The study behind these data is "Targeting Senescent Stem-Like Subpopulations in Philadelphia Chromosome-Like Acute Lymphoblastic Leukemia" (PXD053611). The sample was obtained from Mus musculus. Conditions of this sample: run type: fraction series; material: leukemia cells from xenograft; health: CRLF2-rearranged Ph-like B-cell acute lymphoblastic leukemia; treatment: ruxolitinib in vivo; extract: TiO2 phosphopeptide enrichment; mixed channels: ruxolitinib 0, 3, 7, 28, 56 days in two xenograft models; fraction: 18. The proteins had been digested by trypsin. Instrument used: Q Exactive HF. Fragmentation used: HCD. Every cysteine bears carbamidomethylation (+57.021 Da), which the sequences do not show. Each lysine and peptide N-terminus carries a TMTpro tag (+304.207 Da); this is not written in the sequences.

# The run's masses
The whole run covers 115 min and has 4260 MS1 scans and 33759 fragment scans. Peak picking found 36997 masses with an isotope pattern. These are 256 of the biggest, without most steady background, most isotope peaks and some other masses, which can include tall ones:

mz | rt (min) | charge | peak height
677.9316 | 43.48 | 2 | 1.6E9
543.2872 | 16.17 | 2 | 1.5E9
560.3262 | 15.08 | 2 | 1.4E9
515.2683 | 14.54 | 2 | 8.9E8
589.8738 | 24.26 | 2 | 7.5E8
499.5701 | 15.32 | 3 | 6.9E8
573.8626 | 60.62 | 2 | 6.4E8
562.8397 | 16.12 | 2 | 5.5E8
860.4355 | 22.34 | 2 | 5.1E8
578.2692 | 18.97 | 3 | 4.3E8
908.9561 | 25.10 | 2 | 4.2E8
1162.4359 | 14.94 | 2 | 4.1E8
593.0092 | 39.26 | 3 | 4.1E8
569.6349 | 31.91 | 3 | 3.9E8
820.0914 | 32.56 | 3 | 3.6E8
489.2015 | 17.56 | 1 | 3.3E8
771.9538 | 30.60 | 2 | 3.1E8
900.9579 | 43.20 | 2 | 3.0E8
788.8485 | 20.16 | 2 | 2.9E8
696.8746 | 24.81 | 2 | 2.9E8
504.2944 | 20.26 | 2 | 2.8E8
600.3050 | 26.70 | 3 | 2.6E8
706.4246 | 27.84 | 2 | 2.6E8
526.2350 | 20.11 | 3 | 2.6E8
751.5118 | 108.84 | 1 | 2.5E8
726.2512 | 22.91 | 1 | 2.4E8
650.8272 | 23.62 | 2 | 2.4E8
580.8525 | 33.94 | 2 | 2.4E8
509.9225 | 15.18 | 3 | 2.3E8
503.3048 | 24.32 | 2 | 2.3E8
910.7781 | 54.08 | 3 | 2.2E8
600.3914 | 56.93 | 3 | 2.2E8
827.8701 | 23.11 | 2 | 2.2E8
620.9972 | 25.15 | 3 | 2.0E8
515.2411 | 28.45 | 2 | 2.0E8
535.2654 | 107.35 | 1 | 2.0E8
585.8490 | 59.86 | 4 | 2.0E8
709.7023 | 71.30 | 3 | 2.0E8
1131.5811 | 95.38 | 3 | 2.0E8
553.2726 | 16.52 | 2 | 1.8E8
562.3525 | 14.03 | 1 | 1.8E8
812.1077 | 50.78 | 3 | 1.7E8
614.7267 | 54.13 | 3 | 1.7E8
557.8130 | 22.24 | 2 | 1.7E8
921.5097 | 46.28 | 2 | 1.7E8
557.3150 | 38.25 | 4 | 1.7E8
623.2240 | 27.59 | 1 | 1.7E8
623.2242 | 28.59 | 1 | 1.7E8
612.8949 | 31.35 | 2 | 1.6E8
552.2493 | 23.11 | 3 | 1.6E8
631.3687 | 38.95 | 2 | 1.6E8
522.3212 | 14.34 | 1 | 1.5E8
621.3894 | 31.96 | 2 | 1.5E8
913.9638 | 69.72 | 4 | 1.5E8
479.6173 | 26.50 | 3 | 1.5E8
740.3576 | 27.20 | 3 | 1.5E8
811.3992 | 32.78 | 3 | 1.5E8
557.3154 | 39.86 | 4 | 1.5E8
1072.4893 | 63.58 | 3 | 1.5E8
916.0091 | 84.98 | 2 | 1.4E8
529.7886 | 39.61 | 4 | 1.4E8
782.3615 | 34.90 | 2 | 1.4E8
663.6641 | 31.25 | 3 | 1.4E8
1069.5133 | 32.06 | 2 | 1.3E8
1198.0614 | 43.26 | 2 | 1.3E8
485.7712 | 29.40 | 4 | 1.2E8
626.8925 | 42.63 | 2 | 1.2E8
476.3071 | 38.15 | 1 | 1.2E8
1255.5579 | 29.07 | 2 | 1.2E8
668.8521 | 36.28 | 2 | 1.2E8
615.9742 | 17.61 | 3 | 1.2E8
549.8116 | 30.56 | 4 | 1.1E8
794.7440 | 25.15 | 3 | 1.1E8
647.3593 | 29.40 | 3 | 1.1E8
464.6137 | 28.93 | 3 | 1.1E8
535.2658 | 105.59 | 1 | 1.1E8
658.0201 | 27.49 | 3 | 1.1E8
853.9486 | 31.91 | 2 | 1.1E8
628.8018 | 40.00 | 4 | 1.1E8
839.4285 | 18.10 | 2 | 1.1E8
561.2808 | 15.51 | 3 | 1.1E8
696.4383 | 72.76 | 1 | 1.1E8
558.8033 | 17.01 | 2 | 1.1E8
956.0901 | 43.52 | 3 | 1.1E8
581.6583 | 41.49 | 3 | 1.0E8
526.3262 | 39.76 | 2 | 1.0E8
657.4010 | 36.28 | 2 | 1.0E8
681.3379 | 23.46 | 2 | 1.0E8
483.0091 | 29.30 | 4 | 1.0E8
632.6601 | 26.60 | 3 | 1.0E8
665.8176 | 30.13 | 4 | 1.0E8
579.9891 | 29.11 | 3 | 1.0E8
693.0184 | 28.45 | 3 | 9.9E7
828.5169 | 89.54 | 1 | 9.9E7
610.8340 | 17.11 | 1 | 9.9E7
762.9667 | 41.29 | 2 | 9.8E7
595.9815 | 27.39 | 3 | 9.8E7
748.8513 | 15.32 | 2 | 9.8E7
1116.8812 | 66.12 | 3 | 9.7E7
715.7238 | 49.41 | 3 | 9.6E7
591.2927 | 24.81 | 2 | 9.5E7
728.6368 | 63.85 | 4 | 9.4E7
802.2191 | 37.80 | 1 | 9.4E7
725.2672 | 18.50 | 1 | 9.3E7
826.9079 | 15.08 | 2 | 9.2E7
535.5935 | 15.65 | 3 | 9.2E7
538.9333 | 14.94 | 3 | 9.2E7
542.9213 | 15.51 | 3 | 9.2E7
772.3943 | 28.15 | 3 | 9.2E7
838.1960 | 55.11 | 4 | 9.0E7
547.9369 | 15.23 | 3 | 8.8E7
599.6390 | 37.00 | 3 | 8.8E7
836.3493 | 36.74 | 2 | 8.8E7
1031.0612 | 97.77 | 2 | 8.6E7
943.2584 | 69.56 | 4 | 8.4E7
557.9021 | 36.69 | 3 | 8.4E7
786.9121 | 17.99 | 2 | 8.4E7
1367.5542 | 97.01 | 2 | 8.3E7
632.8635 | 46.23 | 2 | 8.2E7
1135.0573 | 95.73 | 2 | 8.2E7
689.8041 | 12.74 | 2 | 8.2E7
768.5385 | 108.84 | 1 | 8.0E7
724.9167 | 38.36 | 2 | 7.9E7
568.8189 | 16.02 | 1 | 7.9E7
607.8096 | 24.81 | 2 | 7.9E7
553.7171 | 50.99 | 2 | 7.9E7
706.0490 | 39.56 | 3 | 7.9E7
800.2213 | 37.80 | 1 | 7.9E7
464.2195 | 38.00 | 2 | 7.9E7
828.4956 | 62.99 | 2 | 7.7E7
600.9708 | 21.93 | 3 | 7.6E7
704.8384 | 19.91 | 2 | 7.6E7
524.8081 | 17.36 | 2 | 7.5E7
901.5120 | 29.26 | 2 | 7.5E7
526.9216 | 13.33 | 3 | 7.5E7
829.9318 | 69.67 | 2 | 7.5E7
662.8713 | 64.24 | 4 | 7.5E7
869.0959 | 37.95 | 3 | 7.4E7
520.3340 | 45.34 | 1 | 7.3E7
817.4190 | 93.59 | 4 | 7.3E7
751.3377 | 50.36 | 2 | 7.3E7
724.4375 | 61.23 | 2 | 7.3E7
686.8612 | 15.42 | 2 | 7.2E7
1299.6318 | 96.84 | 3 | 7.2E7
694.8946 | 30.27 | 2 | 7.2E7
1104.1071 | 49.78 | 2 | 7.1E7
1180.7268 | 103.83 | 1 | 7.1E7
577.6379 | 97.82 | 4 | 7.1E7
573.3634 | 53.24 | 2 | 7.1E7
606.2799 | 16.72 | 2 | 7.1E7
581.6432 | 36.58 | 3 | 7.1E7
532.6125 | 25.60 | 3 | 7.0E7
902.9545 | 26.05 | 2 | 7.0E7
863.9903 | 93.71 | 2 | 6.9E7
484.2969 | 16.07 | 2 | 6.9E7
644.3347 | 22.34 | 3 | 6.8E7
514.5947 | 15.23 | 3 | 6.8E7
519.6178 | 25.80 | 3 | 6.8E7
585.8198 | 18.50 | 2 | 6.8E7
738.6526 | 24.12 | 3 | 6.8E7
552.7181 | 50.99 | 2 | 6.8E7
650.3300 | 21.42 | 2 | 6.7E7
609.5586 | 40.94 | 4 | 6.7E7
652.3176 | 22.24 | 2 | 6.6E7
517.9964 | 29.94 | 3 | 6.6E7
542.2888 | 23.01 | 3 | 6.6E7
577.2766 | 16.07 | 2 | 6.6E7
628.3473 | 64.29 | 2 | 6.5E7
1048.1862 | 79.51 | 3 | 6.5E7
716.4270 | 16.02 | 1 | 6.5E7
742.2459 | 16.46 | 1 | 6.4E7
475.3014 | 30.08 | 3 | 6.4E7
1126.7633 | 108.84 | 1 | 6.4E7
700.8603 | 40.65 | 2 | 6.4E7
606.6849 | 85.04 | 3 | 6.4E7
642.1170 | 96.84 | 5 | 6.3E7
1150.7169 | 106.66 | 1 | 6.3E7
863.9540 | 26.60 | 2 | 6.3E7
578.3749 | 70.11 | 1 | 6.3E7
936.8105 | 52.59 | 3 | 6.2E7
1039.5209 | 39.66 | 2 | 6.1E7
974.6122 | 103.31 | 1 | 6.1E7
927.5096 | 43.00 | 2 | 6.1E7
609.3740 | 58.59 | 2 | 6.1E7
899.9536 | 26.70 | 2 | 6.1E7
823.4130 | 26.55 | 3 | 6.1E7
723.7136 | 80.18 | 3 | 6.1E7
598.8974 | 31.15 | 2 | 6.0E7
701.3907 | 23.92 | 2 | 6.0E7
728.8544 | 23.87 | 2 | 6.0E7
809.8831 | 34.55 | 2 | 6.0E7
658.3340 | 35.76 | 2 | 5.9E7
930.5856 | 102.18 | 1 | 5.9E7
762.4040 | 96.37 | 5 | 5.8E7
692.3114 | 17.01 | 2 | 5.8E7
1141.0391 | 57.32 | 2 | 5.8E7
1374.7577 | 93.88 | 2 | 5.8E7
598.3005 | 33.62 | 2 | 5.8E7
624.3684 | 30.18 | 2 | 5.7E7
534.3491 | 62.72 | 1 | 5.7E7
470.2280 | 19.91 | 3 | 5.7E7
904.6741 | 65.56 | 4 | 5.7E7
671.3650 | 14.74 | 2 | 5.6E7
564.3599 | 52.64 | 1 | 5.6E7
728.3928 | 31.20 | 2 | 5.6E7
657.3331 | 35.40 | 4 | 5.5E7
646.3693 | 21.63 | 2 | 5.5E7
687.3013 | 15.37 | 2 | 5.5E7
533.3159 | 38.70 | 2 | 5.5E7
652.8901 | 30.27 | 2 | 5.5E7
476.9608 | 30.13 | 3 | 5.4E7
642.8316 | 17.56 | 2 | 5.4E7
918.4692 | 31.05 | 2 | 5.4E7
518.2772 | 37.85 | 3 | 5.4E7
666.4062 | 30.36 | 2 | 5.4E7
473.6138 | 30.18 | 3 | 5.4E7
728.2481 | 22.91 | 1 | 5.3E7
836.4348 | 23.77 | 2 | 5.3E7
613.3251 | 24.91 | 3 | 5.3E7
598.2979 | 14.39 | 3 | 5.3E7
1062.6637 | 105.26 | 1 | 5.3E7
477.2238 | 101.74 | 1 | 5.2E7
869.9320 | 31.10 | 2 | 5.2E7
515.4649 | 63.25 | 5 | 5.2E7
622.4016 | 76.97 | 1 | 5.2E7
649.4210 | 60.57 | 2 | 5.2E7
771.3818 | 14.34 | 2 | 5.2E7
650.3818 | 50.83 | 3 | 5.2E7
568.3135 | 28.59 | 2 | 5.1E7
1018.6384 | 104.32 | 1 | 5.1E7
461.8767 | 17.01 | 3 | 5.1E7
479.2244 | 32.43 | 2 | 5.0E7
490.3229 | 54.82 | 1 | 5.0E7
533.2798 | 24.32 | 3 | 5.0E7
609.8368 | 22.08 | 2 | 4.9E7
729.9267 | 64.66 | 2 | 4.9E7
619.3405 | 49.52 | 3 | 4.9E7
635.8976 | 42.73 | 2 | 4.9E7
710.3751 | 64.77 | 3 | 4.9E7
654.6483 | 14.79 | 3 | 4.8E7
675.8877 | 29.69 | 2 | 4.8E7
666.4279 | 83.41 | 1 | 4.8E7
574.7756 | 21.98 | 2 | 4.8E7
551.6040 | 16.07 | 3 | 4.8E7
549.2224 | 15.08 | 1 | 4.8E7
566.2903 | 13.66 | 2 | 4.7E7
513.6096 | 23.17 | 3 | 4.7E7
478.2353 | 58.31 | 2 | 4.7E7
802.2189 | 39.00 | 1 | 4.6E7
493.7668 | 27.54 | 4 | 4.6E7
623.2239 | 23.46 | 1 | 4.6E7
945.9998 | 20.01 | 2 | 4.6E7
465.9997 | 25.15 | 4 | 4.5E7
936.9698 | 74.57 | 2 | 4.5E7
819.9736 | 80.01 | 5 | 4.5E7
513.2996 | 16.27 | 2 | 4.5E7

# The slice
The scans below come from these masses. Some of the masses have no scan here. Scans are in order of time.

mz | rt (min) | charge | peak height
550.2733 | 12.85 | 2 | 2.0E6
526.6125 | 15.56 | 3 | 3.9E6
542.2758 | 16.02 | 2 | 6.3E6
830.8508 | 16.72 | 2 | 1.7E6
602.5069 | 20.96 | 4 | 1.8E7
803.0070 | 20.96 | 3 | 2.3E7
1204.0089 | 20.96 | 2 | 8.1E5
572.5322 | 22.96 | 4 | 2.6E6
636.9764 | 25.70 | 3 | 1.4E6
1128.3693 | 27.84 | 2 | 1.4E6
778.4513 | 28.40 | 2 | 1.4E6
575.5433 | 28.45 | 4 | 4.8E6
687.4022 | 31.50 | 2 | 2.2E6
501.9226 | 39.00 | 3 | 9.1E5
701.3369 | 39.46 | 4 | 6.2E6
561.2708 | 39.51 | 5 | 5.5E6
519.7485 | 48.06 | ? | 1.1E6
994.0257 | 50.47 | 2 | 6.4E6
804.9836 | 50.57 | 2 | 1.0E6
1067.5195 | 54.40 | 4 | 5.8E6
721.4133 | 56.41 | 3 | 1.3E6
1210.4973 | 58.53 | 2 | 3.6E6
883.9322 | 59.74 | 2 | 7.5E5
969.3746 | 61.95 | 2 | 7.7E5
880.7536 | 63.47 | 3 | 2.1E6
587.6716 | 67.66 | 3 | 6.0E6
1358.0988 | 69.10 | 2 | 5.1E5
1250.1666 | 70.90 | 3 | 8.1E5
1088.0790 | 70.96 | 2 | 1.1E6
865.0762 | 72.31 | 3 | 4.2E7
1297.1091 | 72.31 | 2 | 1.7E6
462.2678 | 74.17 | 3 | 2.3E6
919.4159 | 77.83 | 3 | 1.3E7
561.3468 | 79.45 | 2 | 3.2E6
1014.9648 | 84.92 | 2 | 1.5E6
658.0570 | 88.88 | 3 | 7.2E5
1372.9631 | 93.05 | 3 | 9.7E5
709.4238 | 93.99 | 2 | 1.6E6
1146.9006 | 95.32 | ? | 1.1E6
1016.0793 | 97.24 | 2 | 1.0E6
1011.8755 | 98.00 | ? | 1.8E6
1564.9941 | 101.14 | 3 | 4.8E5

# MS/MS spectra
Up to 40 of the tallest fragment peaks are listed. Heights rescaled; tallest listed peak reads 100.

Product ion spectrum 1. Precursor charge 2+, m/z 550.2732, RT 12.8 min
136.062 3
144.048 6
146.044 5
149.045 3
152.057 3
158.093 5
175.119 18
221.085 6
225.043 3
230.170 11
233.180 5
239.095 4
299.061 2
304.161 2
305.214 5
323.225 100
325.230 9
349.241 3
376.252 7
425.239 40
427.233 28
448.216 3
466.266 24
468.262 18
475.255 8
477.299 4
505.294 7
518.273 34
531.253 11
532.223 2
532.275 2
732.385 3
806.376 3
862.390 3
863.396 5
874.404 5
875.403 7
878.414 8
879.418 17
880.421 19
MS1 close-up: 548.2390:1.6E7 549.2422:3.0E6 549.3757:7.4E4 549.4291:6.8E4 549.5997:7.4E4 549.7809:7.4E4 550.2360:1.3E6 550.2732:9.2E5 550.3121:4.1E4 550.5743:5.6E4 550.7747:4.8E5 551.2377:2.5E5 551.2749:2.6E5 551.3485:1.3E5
Ions assigned: 175.119 (y1+), 304.161 (y2+), 448.216 (y4+), 376.252 (b1+), 505.294 (b2+), 158.093 (y1-NH3+), 531.253 (y5-CH4SO+), 732.385 (b5-CH4SO+), 477.299 (a2+), 518.273 (prec-CH4SO++), 305.214 (cleaved tag)
Matches: {"AEM[+15.9949]GSER": 0.90}

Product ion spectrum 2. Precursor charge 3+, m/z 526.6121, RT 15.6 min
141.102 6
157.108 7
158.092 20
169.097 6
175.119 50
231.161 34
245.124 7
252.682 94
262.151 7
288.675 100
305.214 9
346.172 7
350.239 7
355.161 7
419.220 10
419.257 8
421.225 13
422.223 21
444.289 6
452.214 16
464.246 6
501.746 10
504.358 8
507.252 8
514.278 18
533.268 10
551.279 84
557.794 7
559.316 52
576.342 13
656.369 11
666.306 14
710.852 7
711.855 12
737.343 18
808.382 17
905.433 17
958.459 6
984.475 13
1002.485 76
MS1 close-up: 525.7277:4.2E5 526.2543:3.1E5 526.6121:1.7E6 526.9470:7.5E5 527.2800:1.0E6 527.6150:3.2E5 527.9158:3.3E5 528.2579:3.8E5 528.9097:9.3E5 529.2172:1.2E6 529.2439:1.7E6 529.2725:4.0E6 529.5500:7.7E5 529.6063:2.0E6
Ions assigned: 175.119 (y1+), 262.151 (y2+), 464.246 (y4+), 551.279 (y5+), 666.306 (y6+), 737.343 (y7+), 808.382 (y8+), 905.433 (y9+), 1002.485 (y10+), 501.746 (y10++), 231.161 (b1++), 576.342 (b2+), 288.675 (b2++), 514.278 (b7++), 557.794 (b8++), 157.108 (y1-H2O+), 158.092 (y1-NH3+), 245.124 (y2-NH3+), 346.172 (y3-NH3+), 533.268 (y5-H2O+), 984.475 (y10-H2O+), 559.316 (b2-NH3+), 656.369 (b3-NH3+), 141.102 (PA-CO internal), 169.097 (PA internal), 355.161 (PAAD internal), 452.214 (PPAAD internal), 305.214 (cleaved tag)
Matches: {"RDPPAADSTTSR": 0.99}

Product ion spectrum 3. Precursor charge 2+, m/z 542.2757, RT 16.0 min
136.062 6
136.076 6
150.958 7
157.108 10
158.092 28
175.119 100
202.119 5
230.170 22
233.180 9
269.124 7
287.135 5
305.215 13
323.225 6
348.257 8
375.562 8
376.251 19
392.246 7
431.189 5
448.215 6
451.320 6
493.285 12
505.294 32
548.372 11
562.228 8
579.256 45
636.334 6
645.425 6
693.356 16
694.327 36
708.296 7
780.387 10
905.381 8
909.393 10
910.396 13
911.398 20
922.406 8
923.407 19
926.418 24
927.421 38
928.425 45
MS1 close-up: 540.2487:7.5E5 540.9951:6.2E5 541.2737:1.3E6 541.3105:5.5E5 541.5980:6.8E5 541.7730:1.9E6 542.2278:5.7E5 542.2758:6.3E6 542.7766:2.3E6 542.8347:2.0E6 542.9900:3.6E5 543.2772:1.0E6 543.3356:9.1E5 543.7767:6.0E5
Compared with scan 1, the neutral mass is about 15.99 Da lighter. Shared peaks include that scan's b1+, b2+, y1+ and y4+.
Ions assigned: 175.119 (y1+), 448.215 (y4+), 579.256 (y5+), 708.296 (y6+), 376.251 (b1+), 505.294 (b2+), 636.334 (b3+), 693.356 (b4+), 780.387 (b5+), 157.108 (y1-H2O+), 158.092 (y1-NH3+), 287.135 (y2-NH3+), 431.189 (y4-NH3+), 562.228 (y5-NH3+), 348.257 (a1+), 305.215 (cleaved tag)
Matches: {"AEMGSER": 0.99}

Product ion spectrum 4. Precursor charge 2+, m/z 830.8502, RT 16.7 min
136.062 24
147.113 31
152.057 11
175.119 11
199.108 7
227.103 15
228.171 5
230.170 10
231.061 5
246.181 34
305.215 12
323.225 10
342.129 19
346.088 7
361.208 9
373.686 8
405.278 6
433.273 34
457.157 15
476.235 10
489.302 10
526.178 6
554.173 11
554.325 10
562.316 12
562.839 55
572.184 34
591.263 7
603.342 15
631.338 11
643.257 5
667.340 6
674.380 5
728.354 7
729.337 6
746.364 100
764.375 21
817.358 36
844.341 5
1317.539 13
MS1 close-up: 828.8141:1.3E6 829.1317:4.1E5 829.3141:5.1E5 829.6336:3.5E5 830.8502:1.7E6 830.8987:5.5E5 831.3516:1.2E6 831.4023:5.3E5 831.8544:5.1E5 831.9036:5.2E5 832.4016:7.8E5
Ions assigned: -
Matches: no reliable match

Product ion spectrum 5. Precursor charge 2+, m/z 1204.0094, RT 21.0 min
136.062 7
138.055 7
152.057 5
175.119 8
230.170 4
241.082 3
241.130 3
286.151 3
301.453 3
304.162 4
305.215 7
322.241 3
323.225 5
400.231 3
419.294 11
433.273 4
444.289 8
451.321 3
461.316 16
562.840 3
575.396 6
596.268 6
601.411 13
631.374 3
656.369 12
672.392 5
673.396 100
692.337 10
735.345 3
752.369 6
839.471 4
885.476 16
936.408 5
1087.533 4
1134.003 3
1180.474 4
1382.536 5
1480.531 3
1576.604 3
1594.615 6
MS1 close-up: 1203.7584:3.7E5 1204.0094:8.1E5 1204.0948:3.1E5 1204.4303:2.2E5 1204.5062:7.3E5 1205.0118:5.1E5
Ions assigned: 175.119 (y1+), 304.162 (y2+), 752.369 (y5+), 461.316 (b1+), 673.396 (b3+), 885.476 (b5+), 286.151 (y2-H2O+), 735.345 (y5-NH3+), 656.369 (b3-NH3+), 305.215 (cleaved tag)
Matches: {"RPDPDS[+79.9663]DEDEDYERER": 0.90}

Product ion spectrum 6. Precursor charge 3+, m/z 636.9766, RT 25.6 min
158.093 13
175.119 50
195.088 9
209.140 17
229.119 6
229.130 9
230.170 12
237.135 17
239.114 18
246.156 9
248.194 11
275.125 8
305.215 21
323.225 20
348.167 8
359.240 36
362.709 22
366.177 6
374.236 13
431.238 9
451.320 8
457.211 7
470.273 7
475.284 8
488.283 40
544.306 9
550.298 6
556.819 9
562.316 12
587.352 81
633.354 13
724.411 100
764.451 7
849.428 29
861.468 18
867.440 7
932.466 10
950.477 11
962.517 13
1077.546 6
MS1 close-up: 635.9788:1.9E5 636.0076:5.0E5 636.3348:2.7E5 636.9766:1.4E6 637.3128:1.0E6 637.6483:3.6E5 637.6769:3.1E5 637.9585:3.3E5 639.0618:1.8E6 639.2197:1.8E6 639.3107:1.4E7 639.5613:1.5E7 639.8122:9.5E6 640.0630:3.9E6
Ions assigned: 175.119 (y1+), 246.156 (y2+), 359.240 (y3+), 488.283 (y4+), 587.352 (y5+), 724.411 (y6+), 362.709 (y6++), 861.468 (y7+), 431.238 (y7++), 962.517 (y8+), 1077.546 (y9+), 158.093 (y1-NH3+), 229.130 (y2-NH3+), 470.273 (y4-H2O+), 475.284 (b2-H3PO4+), 562.316 (b3-H3PO4+), 633.354 (b4-H3PO4+), 849.428 (b6-H3PO4+), 950.477 (b7-H3PO4+), 209.140 (HV-CO internal), 229.119 (VE internal), 237.135 (HV internal), 239.114 (TH internal), 275.125 (HH internal), 348.167 (HVE-H2O internal), 366.177 (HVE internal), 305.215 (cleaved tag)
Matches: {"S[+79.9663]TSATDTHHVELAR": 0.70, "STS[+79.9663]ATDTHHVELAR": 0.15, "ST[+79.9663]SATDTHHVELAR": 0.10}
These differ only in where the modification sits.

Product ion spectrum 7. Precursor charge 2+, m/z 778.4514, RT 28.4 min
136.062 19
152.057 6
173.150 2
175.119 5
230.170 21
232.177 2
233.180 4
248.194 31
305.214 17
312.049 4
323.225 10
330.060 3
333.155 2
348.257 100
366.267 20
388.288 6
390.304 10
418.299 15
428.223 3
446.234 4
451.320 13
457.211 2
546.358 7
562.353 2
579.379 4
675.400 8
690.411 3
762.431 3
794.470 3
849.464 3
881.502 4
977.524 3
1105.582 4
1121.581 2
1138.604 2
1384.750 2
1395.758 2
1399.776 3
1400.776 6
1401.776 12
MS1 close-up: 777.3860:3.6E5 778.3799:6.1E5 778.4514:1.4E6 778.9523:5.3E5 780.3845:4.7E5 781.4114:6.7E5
Ions assigned: 451.320 (y1+), 579.379 (y2+), 794.470 (y4+), 881.502 (y5+), 1138.604 (y7+), 418.299 (b1+), 546.358 (b2+), 675.400 (b3+), 762.431 (b4+), 849.464 (b5+), 977.524 (b6+), 1105.582 (b7+), 562.353 (y2-NH3+), 690.411 (y3-NH3+), 1121.581 (y7-NH3+), 390.304 (a1+), 305.214 (cleaved tag)
Matches: {"LQESSQQK": 0.99}

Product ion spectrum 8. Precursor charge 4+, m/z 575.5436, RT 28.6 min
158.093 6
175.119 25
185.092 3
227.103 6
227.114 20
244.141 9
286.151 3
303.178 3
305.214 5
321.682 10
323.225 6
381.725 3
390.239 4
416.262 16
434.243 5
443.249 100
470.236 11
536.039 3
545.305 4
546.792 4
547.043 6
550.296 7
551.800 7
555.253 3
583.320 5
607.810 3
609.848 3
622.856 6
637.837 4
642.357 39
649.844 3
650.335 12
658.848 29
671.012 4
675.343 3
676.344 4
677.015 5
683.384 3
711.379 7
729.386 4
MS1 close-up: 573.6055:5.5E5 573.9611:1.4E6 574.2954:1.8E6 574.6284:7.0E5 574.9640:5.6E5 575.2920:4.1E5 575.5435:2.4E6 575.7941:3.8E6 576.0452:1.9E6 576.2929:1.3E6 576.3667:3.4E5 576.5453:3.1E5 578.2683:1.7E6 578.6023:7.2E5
Ions assigned: 175.119 (y1+), 303.178 (y2+), 416.262 (y3+), 545.305 (y4+), 642.357 (y5+), 321.682 (y5++), 443.249 (y7++), 550.296 (y9++), 607.810 (y10++), 381.725 (b4++), 158.093 (y1-NH3+), 286.151 (y2-NH3+), 434.243 (y7-H2O++), 551.800 (b7-H3PO4++), 658.848 (b9-H3PO4++), 227.103 (PE internal), 244.141 (SR internal), 470.236 (SRPE internal), 305.214 (cleaved tag)
Matches: {"ARTES[+79.9663]RDVDSRPEIQR": 0.80, "ART[+79.9663]ESRDVDSRPEIQR": 0.15}
These differ only in where the modification sits.

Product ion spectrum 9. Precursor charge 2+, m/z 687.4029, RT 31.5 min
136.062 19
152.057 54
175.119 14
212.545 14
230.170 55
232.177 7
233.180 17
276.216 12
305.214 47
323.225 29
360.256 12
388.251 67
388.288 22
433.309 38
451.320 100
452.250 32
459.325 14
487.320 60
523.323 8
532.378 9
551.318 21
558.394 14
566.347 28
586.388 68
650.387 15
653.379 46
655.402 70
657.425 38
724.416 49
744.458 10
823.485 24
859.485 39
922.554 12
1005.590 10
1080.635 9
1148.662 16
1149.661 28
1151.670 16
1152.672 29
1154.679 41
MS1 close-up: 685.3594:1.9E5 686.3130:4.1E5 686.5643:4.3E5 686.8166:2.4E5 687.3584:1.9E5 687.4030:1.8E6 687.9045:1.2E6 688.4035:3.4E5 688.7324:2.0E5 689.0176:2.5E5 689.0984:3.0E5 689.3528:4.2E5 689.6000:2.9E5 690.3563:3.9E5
Ions assigned: 451.320 (y1+), 566.347 (y2+), 653.379 (y3+), 724.416 (y4+), 823.485 (y5+), 922.554 (y6+), 452.250 (b1+), 551.318 (b2+), 650.387 (b3+), 433.309 (y1-H2O+), 487.320 (b2-CH4SO+), 586.388 (b3-CH4SO+), 657.425 (b4-CH4SO+), 744.458 (b5-CH4SO+), 859.485 (b6-CH4SO+), 523.323 (a2+), 655.402 (prec-CH4SO++), 305.214 (cleaved tag)
Matches: {"M[+15.9949]VVASDK": 0.99}

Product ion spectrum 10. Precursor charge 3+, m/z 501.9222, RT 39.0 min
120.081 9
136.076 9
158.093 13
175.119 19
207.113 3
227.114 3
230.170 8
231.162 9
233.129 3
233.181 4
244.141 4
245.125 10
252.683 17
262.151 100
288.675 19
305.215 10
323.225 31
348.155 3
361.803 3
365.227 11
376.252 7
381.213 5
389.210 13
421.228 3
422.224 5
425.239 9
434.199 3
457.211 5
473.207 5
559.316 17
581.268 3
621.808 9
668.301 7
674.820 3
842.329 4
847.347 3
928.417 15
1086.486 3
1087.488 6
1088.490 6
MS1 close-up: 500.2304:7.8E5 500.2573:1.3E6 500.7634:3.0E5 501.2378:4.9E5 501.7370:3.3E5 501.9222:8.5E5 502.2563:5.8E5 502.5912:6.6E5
Ions assigned: 175.119 (y1+), 262.151 (y2+), 434.199 (y4+), 581.268 (y5+), 668.301 (y6+), 928.417 (y8+), 231.162 (b1++), 288.675 (b2++), 621.808 (b8++), 158.093 (y1-NH3+), 244.141 (y2-H2O+), 245.125 (y2-NH3+), 559.316 (b2-NH3+), 348.155 (PYS internal), 120.081 (imm. F), 136.076 (imm. Y), 305.215 (cleaved tag)
Matches: {"RDPYSFGDSR": 0.99}

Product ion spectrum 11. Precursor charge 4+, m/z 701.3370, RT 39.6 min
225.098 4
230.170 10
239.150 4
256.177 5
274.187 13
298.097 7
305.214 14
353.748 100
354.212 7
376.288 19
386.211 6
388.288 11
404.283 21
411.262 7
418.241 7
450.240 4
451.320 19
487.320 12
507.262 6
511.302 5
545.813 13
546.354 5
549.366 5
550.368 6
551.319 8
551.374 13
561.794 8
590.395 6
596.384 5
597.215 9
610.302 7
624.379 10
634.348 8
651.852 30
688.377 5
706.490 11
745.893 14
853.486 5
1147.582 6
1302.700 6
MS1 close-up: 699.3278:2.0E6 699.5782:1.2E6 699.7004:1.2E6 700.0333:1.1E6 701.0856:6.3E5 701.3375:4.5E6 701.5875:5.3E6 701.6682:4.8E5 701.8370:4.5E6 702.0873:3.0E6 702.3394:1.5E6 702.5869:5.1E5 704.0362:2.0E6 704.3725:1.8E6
Ions assigned: 451.320 (y1+), 706.490 (y3+), 353.748 (y3++), 411.262 (y4++), 511.302 (y6++), 404.283 (b1+), 551.319 (b2+), 688.377 (b3+), 590.395 (y2-NH3+), 545.813 (y7-H3PO4++), 1302.700 (y9-H3PO4+), 651.852 (y9-H3PO4++), 745.893 (y11-H3PO4++), 487.320 (b2-CH4SO+), 624.379 (b3-CH4SO+), 386.211 (b4-H2O++), 853.486 (b5-CH4SO+), 450.240 (b5-H2O++), 376.288 (a1+), 225.098 (HS internal), 256.177 (VR internal), 298.097 (CH internal), 305.214 (cleaved tag)
Matches: {"VM[+15.9949]HTQCHSTPDS[+79.9663]AEDVRK": 0.98}

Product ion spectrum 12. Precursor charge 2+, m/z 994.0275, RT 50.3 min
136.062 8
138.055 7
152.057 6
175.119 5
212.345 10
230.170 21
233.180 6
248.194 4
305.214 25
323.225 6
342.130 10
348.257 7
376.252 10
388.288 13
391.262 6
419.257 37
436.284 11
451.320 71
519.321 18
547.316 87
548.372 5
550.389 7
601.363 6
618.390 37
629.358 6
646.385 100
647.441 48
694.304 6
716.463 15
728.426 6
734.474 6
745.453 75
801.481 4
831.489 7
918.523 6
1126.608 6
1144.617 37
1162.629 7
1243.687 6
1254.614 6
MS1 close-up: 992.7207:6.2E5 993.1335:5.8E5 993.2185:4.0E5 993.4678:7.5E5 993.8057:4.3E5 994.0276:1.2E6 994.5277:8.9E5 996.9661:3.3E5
Ions assigned: 451.320 (y1+), 550.389 (y2+), 647.441 (y3+), 419.257 (b1+), 547.316 (b2+), 646.385 (b3+), 745.453 (b4+), 716.463 (y4-H3PO4+), 831.489 (y5-H3PO4+), 918.523 (y6-H3PO4+), 1144.617 (y8-H3PO4+), 1243.687 (y9-H3PO4+), 629.358 (b3-NH3+), 728.426 (b4-NH3+), 391.262 (a1+), 519.321 (a2+), 618.390 (a3+), 305.214 (cleaved tag)
Matches: {"NQVVPESDS[+79.9663]PVK": 0.75, "NQVVPES[+79.9663]DSPVK": 0.25}
These differ only in where the modification sits.

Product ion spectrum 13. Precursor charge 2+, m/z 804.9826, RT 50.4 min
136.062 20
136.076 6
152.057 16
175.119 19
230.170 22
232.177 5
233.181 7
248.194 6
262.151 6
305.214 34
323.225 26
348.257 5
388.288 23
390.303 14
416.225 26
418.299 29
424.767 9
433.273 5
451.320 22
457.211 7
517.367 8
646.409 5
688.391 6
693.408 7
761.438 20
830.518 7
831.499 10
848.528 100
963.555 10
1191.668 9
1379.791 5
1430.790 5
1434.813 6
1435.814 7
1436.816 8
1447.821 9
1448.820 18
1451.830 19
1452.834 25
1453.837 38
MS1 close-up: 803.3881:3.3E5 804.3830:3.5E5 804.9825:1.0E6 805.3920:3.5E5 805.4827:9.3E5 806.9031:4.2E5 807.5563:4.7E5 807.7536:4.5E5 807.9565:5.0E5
Ions assigned: 175.119 (y1+), 262.151 (y2+), 416.225 (y4+), 848.528 (y5+), 424.767 (y5++), 963.555 (y6+), 1191.668 (y8+), 418.299 (b1+), 517.367 (b2+), 646.409 (b3+), 761.438 (b4+), 830.518 (y5-H2O+), 831.499 (y5-NH3+), 390.303 (a1+), 305.214 (cleaved tag)
Matches: {"LVEDKPGSR": 0.99}

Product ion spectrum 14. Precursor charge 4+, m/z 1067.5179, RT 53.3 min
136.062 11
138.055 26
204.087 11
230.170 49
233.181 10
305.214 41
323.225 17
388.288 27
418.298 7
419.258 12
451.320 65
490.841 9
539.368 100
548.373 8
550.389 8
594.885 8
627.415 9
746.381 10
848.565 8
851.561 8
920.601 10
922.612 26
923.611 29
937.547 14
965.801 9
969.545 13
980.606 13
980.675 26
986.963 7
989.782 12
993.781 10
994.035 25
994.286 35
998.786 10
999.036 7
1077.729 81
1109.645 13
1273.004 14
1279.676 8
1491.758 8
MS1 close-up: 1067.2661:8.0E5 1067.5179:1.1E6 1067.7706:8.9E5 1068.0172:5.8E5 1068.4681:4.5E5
Ions assigned: -
Matches: unassigned

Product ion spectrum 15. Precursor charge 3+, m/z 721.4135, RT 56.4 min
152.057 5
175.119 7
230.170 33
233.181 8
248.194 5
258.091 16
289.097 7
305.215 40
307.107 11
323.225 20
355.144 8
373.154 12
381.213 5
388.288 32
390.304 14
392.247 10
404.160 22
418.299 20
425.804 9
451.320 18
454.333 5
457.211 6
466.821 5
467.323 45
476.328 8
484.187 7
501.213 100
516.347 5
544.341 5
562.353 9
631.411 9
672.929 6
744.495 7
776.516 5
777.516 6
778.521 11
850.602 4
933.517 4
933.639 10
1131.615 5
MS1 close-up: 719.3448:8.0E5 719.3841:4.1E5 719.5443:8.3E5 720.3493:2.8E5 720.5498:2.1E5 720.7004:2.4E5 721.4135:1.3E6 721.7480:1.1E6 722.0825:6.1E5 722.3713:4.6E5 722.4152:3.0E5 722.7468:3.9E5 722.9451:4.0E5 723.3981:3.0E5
Ions assigned: 307.107 (y2+), 404.160 (y3+), 501.213 (y4+), 933.517 (y5+), 1131.615 (y7+), 418.299 (b1+), 850.602 (b2+), 425.804 (b2++), 289.097 (y2-H2O+), 484.187 (y4-NH3+), 933.639 (b3-H3PO4+), 467.323 (b3-H3PO4++), 390.304 (a1+), 258.091 (PC internal), 355.144 (PPC internal), 631.411 (PTK internal), 305.215 (cleaved tag)
Matches: {"LKT[+79.9663]PTKPPCQ": 0.99}

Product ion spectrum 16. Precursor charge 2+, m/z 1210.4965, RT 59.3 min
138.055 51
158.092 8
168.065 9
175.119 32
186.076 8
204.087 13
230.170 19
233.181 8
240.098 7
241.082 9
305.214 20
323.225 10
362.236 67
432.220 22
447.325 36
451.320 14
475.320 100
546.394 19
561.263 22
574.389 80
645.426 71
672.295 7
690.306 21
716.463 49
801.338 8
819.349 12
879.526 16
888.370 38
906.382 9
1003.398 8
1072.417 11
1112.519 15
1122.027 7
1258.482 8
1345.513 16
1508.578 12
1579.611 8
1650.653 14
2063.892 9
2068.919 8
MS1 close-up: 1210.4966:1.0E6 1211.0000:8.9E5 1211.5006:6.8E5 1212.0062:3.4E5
Ions assigned: 175.119 (y1+), 432.220 (y3+), 561.263 (y4+), 690.306 (y5+), 819.349 (y6+), 362.236 (b1+), 475.320 (b2+), 574.389 (b3+), 645.426 (b4+), 716.463 (b5+), 879.526 (b6+), 158.092 (y1-NH3+), 672.295 (y5-H2O+), 801.338 (y6-H2O+), 888.370 (y7-H3PO4+), 1003.398 (y8-H3PO4+), 447.325 (a2+), 546.394 (a3+), 305.214 (cleaved tag)
Matches: {"GLVAAYS[+79.9663]GESDS[+79.9663]EEEQER": 0.70, "GLVAAYSGES[+79.9663]DS[+79.9663]EEEQER": 0.20, "GLVAAYS[+79.9663]GES[+79.9663]DSEEEQER": 0.05}
These differ only in where the modification sits.

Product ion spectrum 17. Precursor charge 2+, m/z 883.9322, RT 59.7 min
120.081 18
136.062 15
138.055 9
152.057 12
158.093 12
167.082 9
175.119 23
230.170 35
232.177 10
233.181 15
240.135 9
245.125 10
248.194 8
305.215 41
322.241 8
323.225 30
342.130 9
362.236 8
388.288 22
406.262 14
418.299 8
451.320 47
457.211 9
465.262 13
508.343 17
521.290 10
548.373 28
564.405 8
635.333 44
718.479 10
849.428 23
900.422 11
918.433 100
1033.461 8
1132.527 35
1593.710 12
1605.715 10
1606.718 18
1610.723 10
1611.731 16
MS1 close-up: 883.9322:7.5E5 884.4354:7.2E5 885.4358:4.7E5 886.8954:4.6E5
Ions assigned: 175.119 (y1+), 918.433 (y8+), 1033.461 (y9+), 1132.527 (y10+), 406.262 (b1+), 635.333 (b3+), 849.428 (b5+), 158.093 (y1-NH3+), 245.125 (y2-NH3+), 900.422 (y8-H2O+), 120.081 (imm. F), 305.215 (cleaved tag)
Matches: {"TNDVDFSSSTFSR": 0.90}

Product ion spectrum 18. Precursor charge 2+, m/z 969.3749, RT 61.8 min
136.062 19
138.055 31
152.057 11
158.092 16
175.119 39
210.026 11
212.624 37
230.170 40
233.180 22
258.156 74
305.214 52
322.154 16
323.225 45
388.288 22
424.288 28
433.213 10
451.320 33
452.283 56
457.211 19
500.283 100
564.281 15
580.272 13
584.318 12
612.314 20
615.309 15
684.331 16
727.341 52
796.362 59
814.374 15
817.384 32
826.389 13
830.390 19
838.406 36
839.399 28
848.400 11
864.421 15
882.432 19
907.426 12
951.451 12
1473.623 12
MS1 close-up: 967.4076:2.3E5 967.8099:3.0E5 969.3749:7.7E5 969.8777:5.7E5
Ions assigned: 175.119 (y1+), 322.154 (y2+), 564.281 (y4+), 452.283 (b1+), 612.314 (b2+), 727.341 (b3+), 814.374 (b4+), 158.092 (y1-NH3+), 258.156 (y2-CH4SO+), 500.283 (y4-CH4SO+), 615.309 (y5-CH4SO+), 796.362 (b4-H2O+), 424.288 (a1+), 584.318 (a2+), 305.214 (cleaved tag)
Matches: {"FCDSPT[+79.9663]S[+79.9663]DLEM[+15.9949]R": 0.60, "FCDS[+79.9663]PTS[+79.9663]DLEM[+15.9949]R": 0.25, "FCDS[+79.9663]PT[+79.9663]SDLEM[+15.9949]R": 0.15}
These differ only in where the modification sits.

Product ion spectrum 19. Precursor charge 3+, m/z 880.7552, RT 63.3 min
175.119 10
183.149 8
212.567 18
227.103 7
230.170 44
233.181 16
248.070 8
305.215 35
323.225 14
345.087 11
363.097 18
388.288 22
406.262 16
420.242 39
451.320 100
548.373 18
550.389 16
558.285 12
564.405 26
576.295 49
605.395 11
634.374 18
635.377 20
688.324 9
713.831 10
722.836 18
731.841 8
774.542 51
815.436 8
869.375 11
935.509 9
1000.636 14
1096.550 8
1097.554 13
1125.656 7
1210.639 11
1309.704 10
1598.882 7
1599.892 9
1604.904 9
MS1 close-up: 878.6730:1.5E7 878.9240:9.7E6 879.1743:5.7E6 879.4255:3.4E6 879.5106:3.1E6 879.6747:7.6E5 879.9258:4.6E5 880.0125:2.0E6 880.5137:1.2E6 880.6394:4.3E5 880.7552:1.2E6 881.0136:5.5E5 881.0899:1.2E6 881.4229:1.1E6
Ions assigned: 451.320 (y1+), 564.405 (y2+), 774.542 (y4+), 1000.636 (y6+), 420.242 (b1+), 576.295 (b3-H3PO4+), 688.324 (b11-H3PO4++), 305.215 (cleaved tag)
Matches: {"DSS[+79.9663]PASGTDRDS[+79.9663]PEPLLK": 0.70, "DSSPAS[+79.9663]GTDRDS[+79.9663]PEPLLK": 0.05, "DS[+79.9663]SPASGTDRDS[+79.9663]PEPLLK": 0.05}
These differ only in where the modification sits.

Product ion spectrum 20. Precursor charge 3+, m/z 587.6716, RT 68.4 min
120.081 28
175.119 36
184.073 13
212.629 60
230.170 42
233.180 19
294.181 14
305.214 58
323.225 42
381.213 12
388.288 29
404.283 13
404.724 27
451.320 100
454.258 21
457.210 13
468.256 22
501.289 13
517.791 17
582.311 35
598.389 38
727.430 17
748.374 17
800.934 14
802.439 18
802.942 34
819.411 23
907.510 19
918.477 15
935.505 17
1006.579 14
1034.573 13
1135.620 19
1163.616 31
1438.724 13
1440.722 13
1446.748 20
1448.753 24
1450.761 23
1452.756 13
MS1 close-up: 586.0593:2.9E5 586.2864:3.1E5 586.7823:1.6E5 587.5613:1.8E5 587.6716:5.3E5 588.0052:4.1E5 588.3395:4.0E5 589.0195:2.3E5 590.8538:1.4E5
Ions assigned: 451.320 (y1+), 598.389 (y2+), 727.430 (y3+), 935.505 (b6+), 468.256 (b6++), 1034.573 (b7+), 517.791 (b7++), 1163.616 (b8+), 582.311 (b8++), 294.181 (b3-H2O++), 748.374 (b4-NH3+), 819.411 (b5-NH3+), 918.477 (b6-NH3+), 907.510 (a6+), 1006.579 (a7+), 1135.620 (a8+), 120.081 (imm. F), 305.214 (cleaved tag)
Matches: {"SRGCAVVEFK": 0.90}

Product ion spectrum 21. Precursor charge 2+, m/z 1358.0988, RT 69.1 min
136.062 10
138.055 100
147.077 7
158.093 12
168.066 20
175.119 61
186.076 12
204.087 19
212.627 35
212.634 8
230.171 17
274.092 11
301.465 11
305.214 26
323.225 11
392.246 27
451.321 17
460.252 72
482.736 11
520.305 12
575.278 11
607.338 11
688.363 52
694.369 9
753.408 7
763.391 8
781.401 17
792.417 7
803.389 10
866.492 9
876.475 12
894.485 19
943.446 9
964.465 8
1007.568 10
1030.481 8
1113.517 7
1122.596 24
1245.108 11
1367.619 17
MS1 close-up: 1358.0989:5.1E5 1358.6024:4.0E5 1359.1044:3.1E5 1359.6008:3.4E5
Ions assigned: 175.119 (y1+), 460.252 (y4+), 575.278 (y5+), 688.363 (y6+), 803.389 (y7+), 392.246 (b1+), 520.305 (b2+), 607.338 (b3+), 694.369 (b4+), 781.401 (b5+), 894.485 (b6+), 1007.568 (b7+), 1122.596 (b8+), 158.093 (y1-NH3+), 943.446 (y9-H3PO4+), 1030.481 (y10-H3PO4+), 763.391 (b5-H2O+), 876.475 (b6-H2O+), 753.408 (a5+), 866.492 (a6+), 305.214 (cleaved tag)
Matches: {"SQSSSLLDM[+15.9949]GNM[+15.9949]SAS[+79.9663]DLDVADR": 0.85, "SQSSSLLDM[+15.9949]GNM[+15.9949]S[+79.9663]ASDLDVADR": 0.15}
These differ only in where the modification sits.

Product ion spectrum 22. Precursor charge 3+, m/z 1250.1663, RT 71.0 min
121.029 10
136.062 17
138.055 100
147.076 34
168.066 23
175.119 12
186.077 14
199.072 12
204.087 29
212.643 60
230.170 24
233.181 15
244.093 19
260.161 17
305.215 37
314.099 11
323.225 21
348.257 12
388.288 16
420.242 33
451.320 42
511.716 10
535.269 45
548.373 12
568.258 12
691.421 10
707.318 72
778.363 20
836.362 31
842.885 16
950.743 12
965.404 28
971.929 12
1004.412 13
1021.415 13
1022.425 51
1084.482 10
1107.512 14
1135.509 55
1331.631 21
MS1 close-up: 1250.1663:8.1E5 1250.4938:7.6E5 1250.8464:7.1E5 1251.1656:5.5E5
Ions assigned: 147.076 (y1+), 260.161 (y2+), 420.242 (b1+), 535.269 (b2+), 707.318 (b4+), 836.362 (b5+), 965.404 (b6+), 1022.425 (b7+), 1135.509 (b8+), 1004.412 (b7-H2O+), 1331.631 (b10-H3PO4+), 778.363 (b12-H3PO4++), 842.885 (b13-H3PO4++), 971.929 (b15-H3PO4++), 1107.512 (a8+), 244.093 (QD internal), 305.215 (cleaved tag)
Matches: {"DDGDEEGLLT[+79.9663]HSEEELEHS[+79.9663]QDTDAEDGALQ": 0.30, "DDGDEEGLLTHS[+79.9663]EEELEHS[+79.9663]QDTDAEDGALQ": 0.25, "DDGDEEGLLT[+79.9663]HSEEELEHSQDT[+79.9663]DAEDGALQ": 0.20, "DDGDEEGLLTHS[+79.9663]EEELEHSQDT[+79.9663]DAEDGALQ": 0.15}
These differ only in where the modification sits.

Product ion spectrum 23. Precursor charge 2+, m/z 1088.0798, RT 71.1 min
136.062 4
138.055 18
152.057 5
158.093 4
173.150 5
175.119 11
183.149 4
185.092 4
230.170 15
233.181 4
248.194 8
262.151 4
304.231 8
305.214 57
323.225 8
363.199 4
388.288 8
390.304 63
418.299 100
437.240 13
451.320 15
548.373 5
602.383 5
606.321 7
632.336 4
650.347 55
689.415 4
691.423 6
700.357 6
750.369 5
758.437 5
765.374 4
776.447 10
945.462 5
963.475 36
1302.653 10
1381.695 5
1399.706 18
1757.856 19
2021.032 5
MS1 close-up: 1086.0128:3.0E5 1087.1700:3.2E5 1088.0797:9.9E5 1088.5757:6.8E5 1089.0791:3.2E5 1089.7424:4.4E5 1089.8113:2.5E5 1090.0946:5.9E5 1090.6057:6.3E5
Ions assigned: 175.119 (y1+), 262.151 (y2+), 363.199 (y3+), 650.347 (y6+), 765.374 (y7+), 963.475 (y9+), 1302.653 (y12+), 1399.706 (y13+), 700.357 (y13++), 1757.856 (y17+), 418.299 (b1+), 602.383 (b3+), 689.415 (b4+), 776.447 (b5+), 158.093 (y1-NH3+), 632.336 (y6-H2O+), 945.462 (y9-H2O+), 1381.695 (y13-H2O+), 758.437 (b5-H2O+), 390.304 (a1+), 185.092 (PS internal), 437.240 (PPLE internal), 305.214 (cleaved tag)
Matches: {"LPSSSPPLEPTDTSVTSR": 0.99}

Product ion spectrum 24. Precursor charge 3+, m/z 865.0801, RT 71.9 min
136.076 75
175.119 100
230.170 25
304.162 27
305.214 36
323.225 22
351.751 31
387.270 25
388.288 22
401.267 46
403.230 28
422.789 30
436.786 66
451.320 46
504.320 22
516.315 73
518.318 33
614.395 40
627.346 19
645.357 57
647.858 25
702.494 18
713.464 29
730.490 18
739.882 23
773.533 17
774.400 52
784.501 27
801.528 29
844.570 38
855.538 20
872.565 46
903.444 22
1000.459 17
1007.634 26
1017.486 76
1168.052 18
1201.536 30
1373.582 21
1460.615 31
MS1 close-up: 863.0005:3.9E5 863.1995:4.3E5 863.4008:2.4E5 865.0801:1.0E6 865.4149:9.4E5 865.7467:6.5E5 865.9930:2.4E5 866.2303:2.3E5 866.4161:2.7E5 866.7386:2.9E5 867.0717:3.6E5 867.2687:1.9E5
Ions assigned: 175.119 (y1+), 304.162 (y2+), 403.230 (y3+), 516.315 (y4+), 645.357 (y5+), 774.400 (y6+), 903.444 (y7+), 1017.486 (y8+), 730.490 (b4+), 801.528 (b5+), 401.267 (b5++), 872.565 (b6+), 436.786 (b6++), 518.318 (b7++), 647.858 (b10++), 627.346 (y5-H2O+), 1000.459 (y8-NH3+), 1201.536 (y10-H3PO4+), 1373.582 (y12-H3PO4+), 1460.615 (y13-H3PO4+), 614.395 (b3-NH3+), 713.464 (b4-NH3+), 784.501 (b5-NH3+), 855.538 (b6-NH3+), 739.882 (b12-H3PO4++), 702.494 (a4+), 773.533 (a5+), 844.570 (a6+), 136.076 (imm. Y), 305.214 (cleaved tag)
Matches: {"RGLVAAYSGDS[+79.9663]DNEEELVER": 0.99}

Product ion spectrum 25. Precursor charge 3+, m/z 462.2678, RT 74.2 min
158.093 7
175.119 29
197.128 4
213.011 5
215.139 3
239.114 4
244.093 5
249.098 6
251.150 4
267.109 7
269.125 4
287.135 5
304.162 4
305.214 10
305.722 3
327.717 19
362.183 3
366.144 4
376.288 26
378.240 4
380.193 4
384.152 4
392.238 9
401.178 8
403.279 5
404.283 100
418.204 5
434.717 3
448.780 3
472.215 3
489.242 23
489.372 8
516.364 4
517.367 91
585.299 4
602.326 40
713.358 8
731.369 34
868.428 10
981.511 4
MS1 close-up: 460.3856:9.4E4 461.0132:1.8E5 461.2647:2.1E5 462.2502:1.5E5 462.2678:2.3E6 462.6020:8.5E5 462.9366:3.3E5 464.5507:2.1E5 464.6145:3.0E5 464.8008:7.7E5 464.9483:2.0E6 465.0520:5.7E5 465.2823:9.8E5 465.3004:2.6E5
Ions assigned: 175.119 (y1+), 304.162 (y2+), 418.204 (y3+), 489.242 (y4+), 602.326 (y5+), 731.369 (y6+), 868.428 (y7+), 434.717 (y7++), 981.511 (y8+), 404.283 (b1+), 517.367 (b2+), 327.717 (b3++), 392.238 (b4++), 448.780 (b5++), 158.093 (y1-NH3+), 287.135 (y2-NH3+), 401.178 (y3-NH3+), 472.215 (y4-NH3+), 585.299 (y5-NH3+), 713.358 (y6-H2O+), 376.288 (a1+), 489.372 (a2+), 239.114 (HE-CO internal), 244.093 (NE internal), 249.098 (HE-H2O internal), 251.150 (IH internal), 267.109 (HE internal), 362.183 (IHE-H2O internal), 380.193 (IHE internal), 305.214 (cleaved tag)
Matches: {"VIHELANER": 0.99}

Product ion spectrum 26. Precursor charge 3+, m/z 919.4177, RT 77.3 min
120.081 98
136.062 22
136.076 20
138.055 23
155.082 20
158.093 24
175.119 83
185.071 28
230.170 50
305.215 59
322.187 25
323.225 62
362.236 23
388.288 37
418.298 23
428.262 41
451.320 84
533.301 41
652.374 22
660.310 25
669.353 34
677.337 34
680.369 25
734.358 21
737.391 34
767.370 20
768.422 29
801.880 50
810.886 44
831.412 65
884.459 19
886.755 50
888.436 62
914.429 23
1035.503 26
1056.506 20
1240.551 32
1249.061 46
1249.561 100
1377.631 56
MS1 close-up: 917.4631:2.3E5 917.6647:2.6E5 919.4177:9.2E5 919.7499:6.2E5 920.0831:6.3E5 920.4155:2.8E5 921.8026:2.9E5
Ions assigned: 175.119 (y1+), 322.187 (y2+), 677.337 (y6+), 734.358 (y7+), 831.412 (y8+), 888.436 (y9+), 1035.503 (y10+), 1377.631 (y15+), 767.370 (y16++), 362.236 (b1+), 533.301 (b3+), 680.369 (b4+), 737.391 (b5+), 884.459 (b6+), 1056.506 (b8+), 158.093 (y1-NH3+), 660.310 (y6-NH3+), 801.880 (y17-H3PO4++), 914.429 (b17-H3PO4++), 652.374 (a4+), 886.755 (prec-H3PO4+++), 155.082 (GP internal), 120.081 (imm. F), 305.215 (cleaved tag)
Matches: {"GGNFGFGDS[+79.9663]RGGGGNFGPGPGSNFR": 0.99}

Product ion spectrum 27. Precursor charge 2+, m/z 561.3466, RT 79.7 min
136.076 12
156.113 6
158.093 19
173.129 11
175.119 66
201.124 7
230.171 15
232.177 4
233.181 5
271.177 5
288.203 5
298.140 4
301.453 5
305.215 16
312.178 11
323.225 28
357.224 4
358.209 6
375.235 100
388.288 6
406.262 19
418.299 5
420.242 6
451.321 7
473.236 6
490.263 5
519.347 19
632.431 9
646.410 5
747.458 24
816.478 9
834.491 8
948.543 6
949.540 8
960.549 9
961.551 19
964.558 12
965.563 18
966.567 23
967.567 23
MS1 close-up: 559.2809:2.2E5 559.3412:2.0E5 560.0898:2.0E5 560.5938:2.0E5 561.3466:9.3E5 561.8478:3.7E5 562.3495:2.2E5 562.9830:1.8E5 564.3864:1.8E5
Ions assigned: 175.119 (y1+), 288.203 (y2+), 375.235 (y3+), 490.263 (y4+), 406.262 (b1+), 519.347 (b2+), 632.431 (b3+), 747.458 (b4+), 834.491 (b5+), 158.093 (y1-NH3+), 271.177 (y2-NH3+), 357.224 (y3-H2O+), 358.209 (y3-NH3+), 473.236 (y4-NH3+), 816.478 (b5-H2O+), 173.129 (SL-CO internal), 201.124 (SL internal), 305.215 (cleaved tag)
Matches: {"TLLDSLR": 0.99}

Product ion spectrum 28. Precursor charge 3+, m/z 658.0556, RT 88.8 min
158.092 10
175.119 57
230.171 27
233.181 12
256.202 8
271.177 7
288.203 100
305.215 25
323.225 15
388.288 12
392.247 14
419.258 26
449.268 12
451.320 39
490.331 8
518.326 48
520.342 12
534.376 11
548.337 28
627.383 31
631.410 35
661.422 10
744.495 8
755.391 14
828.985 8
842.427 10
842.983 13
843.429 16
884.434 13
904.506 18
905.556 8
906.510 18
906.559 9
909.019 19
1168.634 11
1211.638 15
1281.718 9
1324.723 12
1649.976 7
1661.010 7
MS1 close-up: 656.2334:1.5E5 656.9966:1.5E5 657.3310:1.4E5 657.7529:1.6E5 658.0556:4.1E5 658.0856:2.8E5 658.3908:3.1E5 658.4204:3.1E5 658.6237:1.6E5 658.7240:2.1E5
Ions assigned: 175.119 (y1+), 288.203 (y2+), 627.383 (y5+), 392.247 (y6++), 419.258 (b1+), 518.326 (b2+), 631.410 (b3+), 744.495 (b4+), 842.983 (b13++), 158.092 (y1-NH3+), 271.177 (y2-NH3+), 1211.638 (y11-NH3+), 1324.723 (y12-NH3+), 490.331 (a2+), 305.215 (cleaved tag)
Matches: {"NVILSSAAERPLEIR": 0.99}

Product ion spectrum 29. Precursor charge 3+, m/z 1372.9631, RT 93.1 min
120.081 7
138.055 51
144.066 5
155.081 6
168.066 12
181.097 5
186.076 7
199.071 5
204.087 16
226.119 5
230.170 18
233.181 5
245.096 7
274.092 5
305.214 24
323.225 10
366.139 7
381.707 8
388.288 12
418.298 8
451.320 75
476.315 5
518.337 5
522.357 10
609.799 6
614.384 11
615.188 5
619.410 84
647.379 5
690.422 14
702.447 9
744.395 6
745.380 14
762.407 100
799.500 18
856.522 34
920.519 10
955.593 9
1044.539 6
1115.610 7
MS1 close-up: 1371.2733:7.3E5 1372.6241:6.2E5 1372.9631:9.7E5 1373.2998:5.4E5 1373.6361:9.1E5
Ions assigned: 451.320 (y1+), 522.357 (y2+), 619.410 (y3+), 920.519 (y6+), 518.337 (b2+), 647.379 (b3+), 762.407 (b4+), 381.707 (b4++), 1044.539 (b7+), 702.447 (y4-CH4SO+), 799.500 (y5-CH4SO+), 856.522 (y6-CH4SO+), 955.593 (y7-CH4SO+), 744.395 (b4-H2O+), 745.380 (b4-NH3+), 155.081 (PG internal), 245.096 (PM[+15.9949] internal), 120.081 (imm. F), 305.214 (cleaved tag)
Matches: {"GREDPGQVSSFFNSEEAES[+79.9663]GEDEDIVGPM[+15.9949]PAK isolated at M+2": 0.35, "GREDPGQVSSFFNS[+79.9663]EEAESGEDEDIVGPM[+15.9949]PAK isolated at M+2": 0.20, "GREDPGQVSS[+79.9663]FFNSEEAESGEDEDIVGPM[+15.9949]PAK isolated at M+2": 0.15, "GREDPGQVS[+79.9663]SFFNSEEAESGEDEDIVGPM[+15.9949]PAK isolated at M+2": 0.15}
These differ only in where the modification sits.

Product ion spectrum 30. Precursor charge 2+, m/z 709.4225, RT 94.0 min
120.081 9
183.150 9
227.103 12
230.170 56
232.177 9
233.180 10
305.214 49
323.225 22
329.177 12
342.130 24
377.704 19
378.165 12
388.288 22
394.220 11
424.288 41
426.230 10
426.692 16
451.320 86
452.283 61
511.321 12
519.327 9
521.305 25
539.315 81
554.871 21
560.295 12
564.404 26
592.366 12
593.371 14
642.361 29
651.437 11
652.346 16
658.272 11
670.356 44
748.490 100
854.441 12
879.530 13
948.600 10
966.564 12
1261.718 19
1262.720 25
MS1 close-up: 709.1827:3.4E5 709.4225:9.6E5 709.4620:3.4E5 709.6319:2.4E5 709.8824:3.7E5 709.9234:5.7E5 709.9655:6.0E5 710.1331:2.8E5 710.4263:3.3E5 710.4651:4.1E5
Ions assigned: 451.320 (y1+), 564.404 (y2+), 651.437 (y3+), 748.490 (y4+), 879.530 (y5+), 966.564 (y6+), 452.283 (b1+), 539.315 (b2+), 670.356 (b3+), 854.441 (b5+), 521.305 (b2-H2O+), 652.346 (b3-H2O+), 424.288 (a1+), 511.321 (a2+), 642.361 (a3+), 120.081 (imm. F), 305.214 (cleaved tag)
Matches: {"FSMPSLK": 0.99}

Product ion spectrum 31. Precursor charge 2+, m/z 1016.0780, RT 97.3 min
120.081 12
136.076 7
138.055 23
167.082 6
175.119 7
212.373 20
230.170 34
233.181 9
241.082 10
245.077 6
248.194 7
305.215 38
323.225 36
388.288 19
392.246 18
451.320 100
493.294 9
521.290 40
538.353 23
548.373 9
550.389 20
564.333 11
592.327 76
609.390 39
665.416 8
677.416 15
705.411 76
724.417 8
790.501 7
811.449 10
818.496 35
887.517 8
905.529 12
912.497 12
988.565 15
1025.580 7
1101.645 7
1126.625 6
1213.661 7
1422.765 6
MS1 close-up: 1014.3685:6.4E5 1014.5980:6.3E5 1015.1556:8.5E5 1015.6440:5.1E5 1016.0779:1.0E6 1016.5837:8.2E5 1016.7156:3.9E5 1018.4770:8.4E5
Ions assigned: 451.320 (y1+), 538.353 (y2+), 609.390 (y3+), 724.417 (y4+), 811.449 (y5+), 912.497 (y6+), 1025.580 (y7+), 1126.625 (y8+), 1213.661 (y9+), 392.246 (b1+), 521.290 (b2+), 592.327 (b3+), 705.411 (b4+), 818.496 (b5+), 905.529 (b6+), 1422.765 (b11+), 887.517 (b6-H2O+), 988.565 (b7-H2O+), 1101.645 (b8-H2O+), 493.294 (a2+), 564.333 (a3+), 677.416 (a4+), 790.501 (a5+), 305.215 (cleaved tag)
Matches: {"SEALLSTLTSDASK": 0.99}

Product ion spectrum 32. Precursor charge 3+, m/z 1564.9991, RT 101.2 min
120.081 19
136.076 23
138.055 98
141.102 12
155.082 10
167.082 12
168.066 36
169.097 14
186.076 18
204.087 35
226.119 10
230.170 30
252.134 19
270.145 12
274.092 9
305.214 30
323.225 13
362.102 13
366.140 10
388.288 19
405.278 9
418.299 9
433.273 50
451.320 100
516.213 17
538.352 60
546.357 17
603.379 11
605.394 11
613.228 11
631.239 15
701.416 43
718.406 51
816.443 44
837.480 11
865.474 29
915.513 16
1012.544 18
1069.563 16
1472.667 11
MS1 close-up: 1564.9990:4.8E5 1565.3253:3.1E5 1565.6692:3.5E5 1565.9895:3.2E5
Ions assigned: 451.320 (y1+), 538.352 (y2+), 701.416 (y3+), 816.443 (y4+), 915.513 (y5+), 433.273 (b1+), 546.357 (b2+), 603.379 (b3+), 718.406 (b4+), 865.474 (b5+), 1012.544 (b6+), 1069.563 (b7+), 1472.667 (y10-H3PO4+), 405.278 (a1+), 837.480 (a5+), 141.102 (PA-CO internal), 169.097 (PA internal), 252.134 (PAT-H2O internal), 270.145 (PAT internal), 362.102 (MDD internal), 516.213 (PATMD internal), 631.239 (PATMDD internal), 120.081 (imm. F), 136.076 (imm. Y), 305.214 (cleaved tag)
Matches: {"QLGDFFGM[+15.9949]SNSYAECYPATMDDMAVDS[+79.9663]DEEVDYSK isolated at M+1": 0.50, "QLGDFFGM[+15.9949]S[+79.9663]NSYAECYPATMDDMAVDSDEEVDYSK isolated at M+1": 0.10, "QLGDFFGM[+15.9949]SNS[+79.9663]YAECYPATMDDMAVDSDEEVDYSK isolated at M+1": 0.10, "QLGDFFGMS[+79.9663]NSYAECYPATMDDM[+15.9949]AVDSDEEVDYSK isolated at M+1": 0.05}
These differ only in where the modification sits.

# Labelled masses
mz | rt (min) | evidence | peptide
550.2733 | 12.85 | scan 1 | AEM[+15.9949]GSER
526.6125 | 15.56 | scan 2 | RDPPAADSTTSR
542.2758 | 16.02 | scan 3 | AEMGSER
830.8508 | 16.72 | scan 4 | no label
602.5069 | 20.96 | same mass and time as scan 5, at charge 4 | RPDPDS[+79.9663]DEDEDYERER
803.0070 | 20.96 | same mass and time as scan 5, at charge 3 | RPDPDS[+79.9663]DEDEDYERER
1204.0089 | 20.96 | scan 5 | RPDPDS[+79.9663]DEDEDYERER
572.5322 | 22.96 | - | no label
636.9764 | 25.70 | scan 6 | S[+79.9663]TSATDTHHVELAR (site uncertain)
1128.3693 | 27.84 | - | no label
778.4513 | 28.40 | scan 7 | LQESSQQK
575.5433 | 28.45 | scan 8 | ARTES[+79.9663]RDVDSRPEIQR (site uncertain)
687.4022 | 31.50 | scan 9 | M[+15.9949]VVASDK
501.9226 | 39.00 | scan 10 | RDPYSFGDSR
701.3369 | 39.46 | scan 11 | VM[+15.9949]HTQCHSTPDS[+79.9663]AEDVRK
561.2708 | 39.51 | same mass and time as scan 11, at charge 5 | VM[+15.9949]HTQCHSTPDS[+79.9663]AEDVRK
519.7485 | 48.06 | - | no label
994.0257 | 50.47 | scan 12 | NQVVPESDS[+79.9663]PVK (site uncertain)
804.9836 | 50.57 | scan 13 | LVEDKPGSR
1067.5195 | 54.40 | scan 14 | no label
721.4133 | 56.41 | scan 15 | LKT[+79.9663]PTKPPCQ
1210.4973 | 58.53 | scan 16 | GLVAAYS[+79.9663]GESDS[+79.9663]EEEQER (site uncertain)
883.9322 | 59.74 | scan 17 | TNDVDFSSSTFSR
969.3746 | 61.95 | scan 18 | FCDSPT[+79.9663]S[+79.9663]DLEM[+15.9949]R (site uncertain)
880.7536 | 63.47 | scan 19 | DSS[+79.9663]PASGTDRDS[+79.9663]PEPLLK (site uncertain)
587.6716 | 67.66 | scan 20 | SRGCAVVEFK
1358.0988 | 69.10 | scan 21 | SQSSSLLDM[+15.9949]GNM[+15.9949]SAS[+79.9663]DLDVADR (site uncertain)
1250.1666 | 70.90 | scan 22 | DDGDEEGLLT[+79.9663]HSEEELEHS[+79.9663]QDTDAEDGALQ (site uncertain)
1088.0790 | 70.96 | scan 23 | LPSSSPPLEPTDTSVTSR
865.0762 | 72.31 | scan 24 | RGLVAAYSGDS[+79.9663]DNEEELVER
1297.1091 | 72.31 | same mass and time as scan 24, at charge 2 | RGLVAAYSGDS[+79.9663]DNEEELVER
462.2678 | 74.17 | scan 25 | VIHELANER
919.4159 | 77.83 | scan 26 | GGNFGFGDS[+79.9663]RGGGGNFGPGPGSNFR
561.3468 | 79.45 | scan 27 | TLLDSLR
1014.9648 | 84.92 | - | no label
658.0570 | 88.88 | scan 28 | NVILSSAAERPLEIR
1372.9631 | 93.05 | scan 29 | GREDPGQVSSFFNSEEAES[+79.9663]GEDEDIVGPM[+15.9949]PAK isolated at M+2 (only a guess)
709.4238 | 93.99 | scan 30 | FSMPSLK
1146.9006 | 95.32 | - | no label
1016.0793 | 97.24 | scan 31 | SEALLSTLTSDASK
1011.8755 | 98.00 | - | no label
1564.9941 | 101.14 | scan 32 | QLGDFFGM[+15.9949]SNSYAECYPATMDDMAVDS[+79.9663]DEEVDYSK isolated at M+1 (only a guess)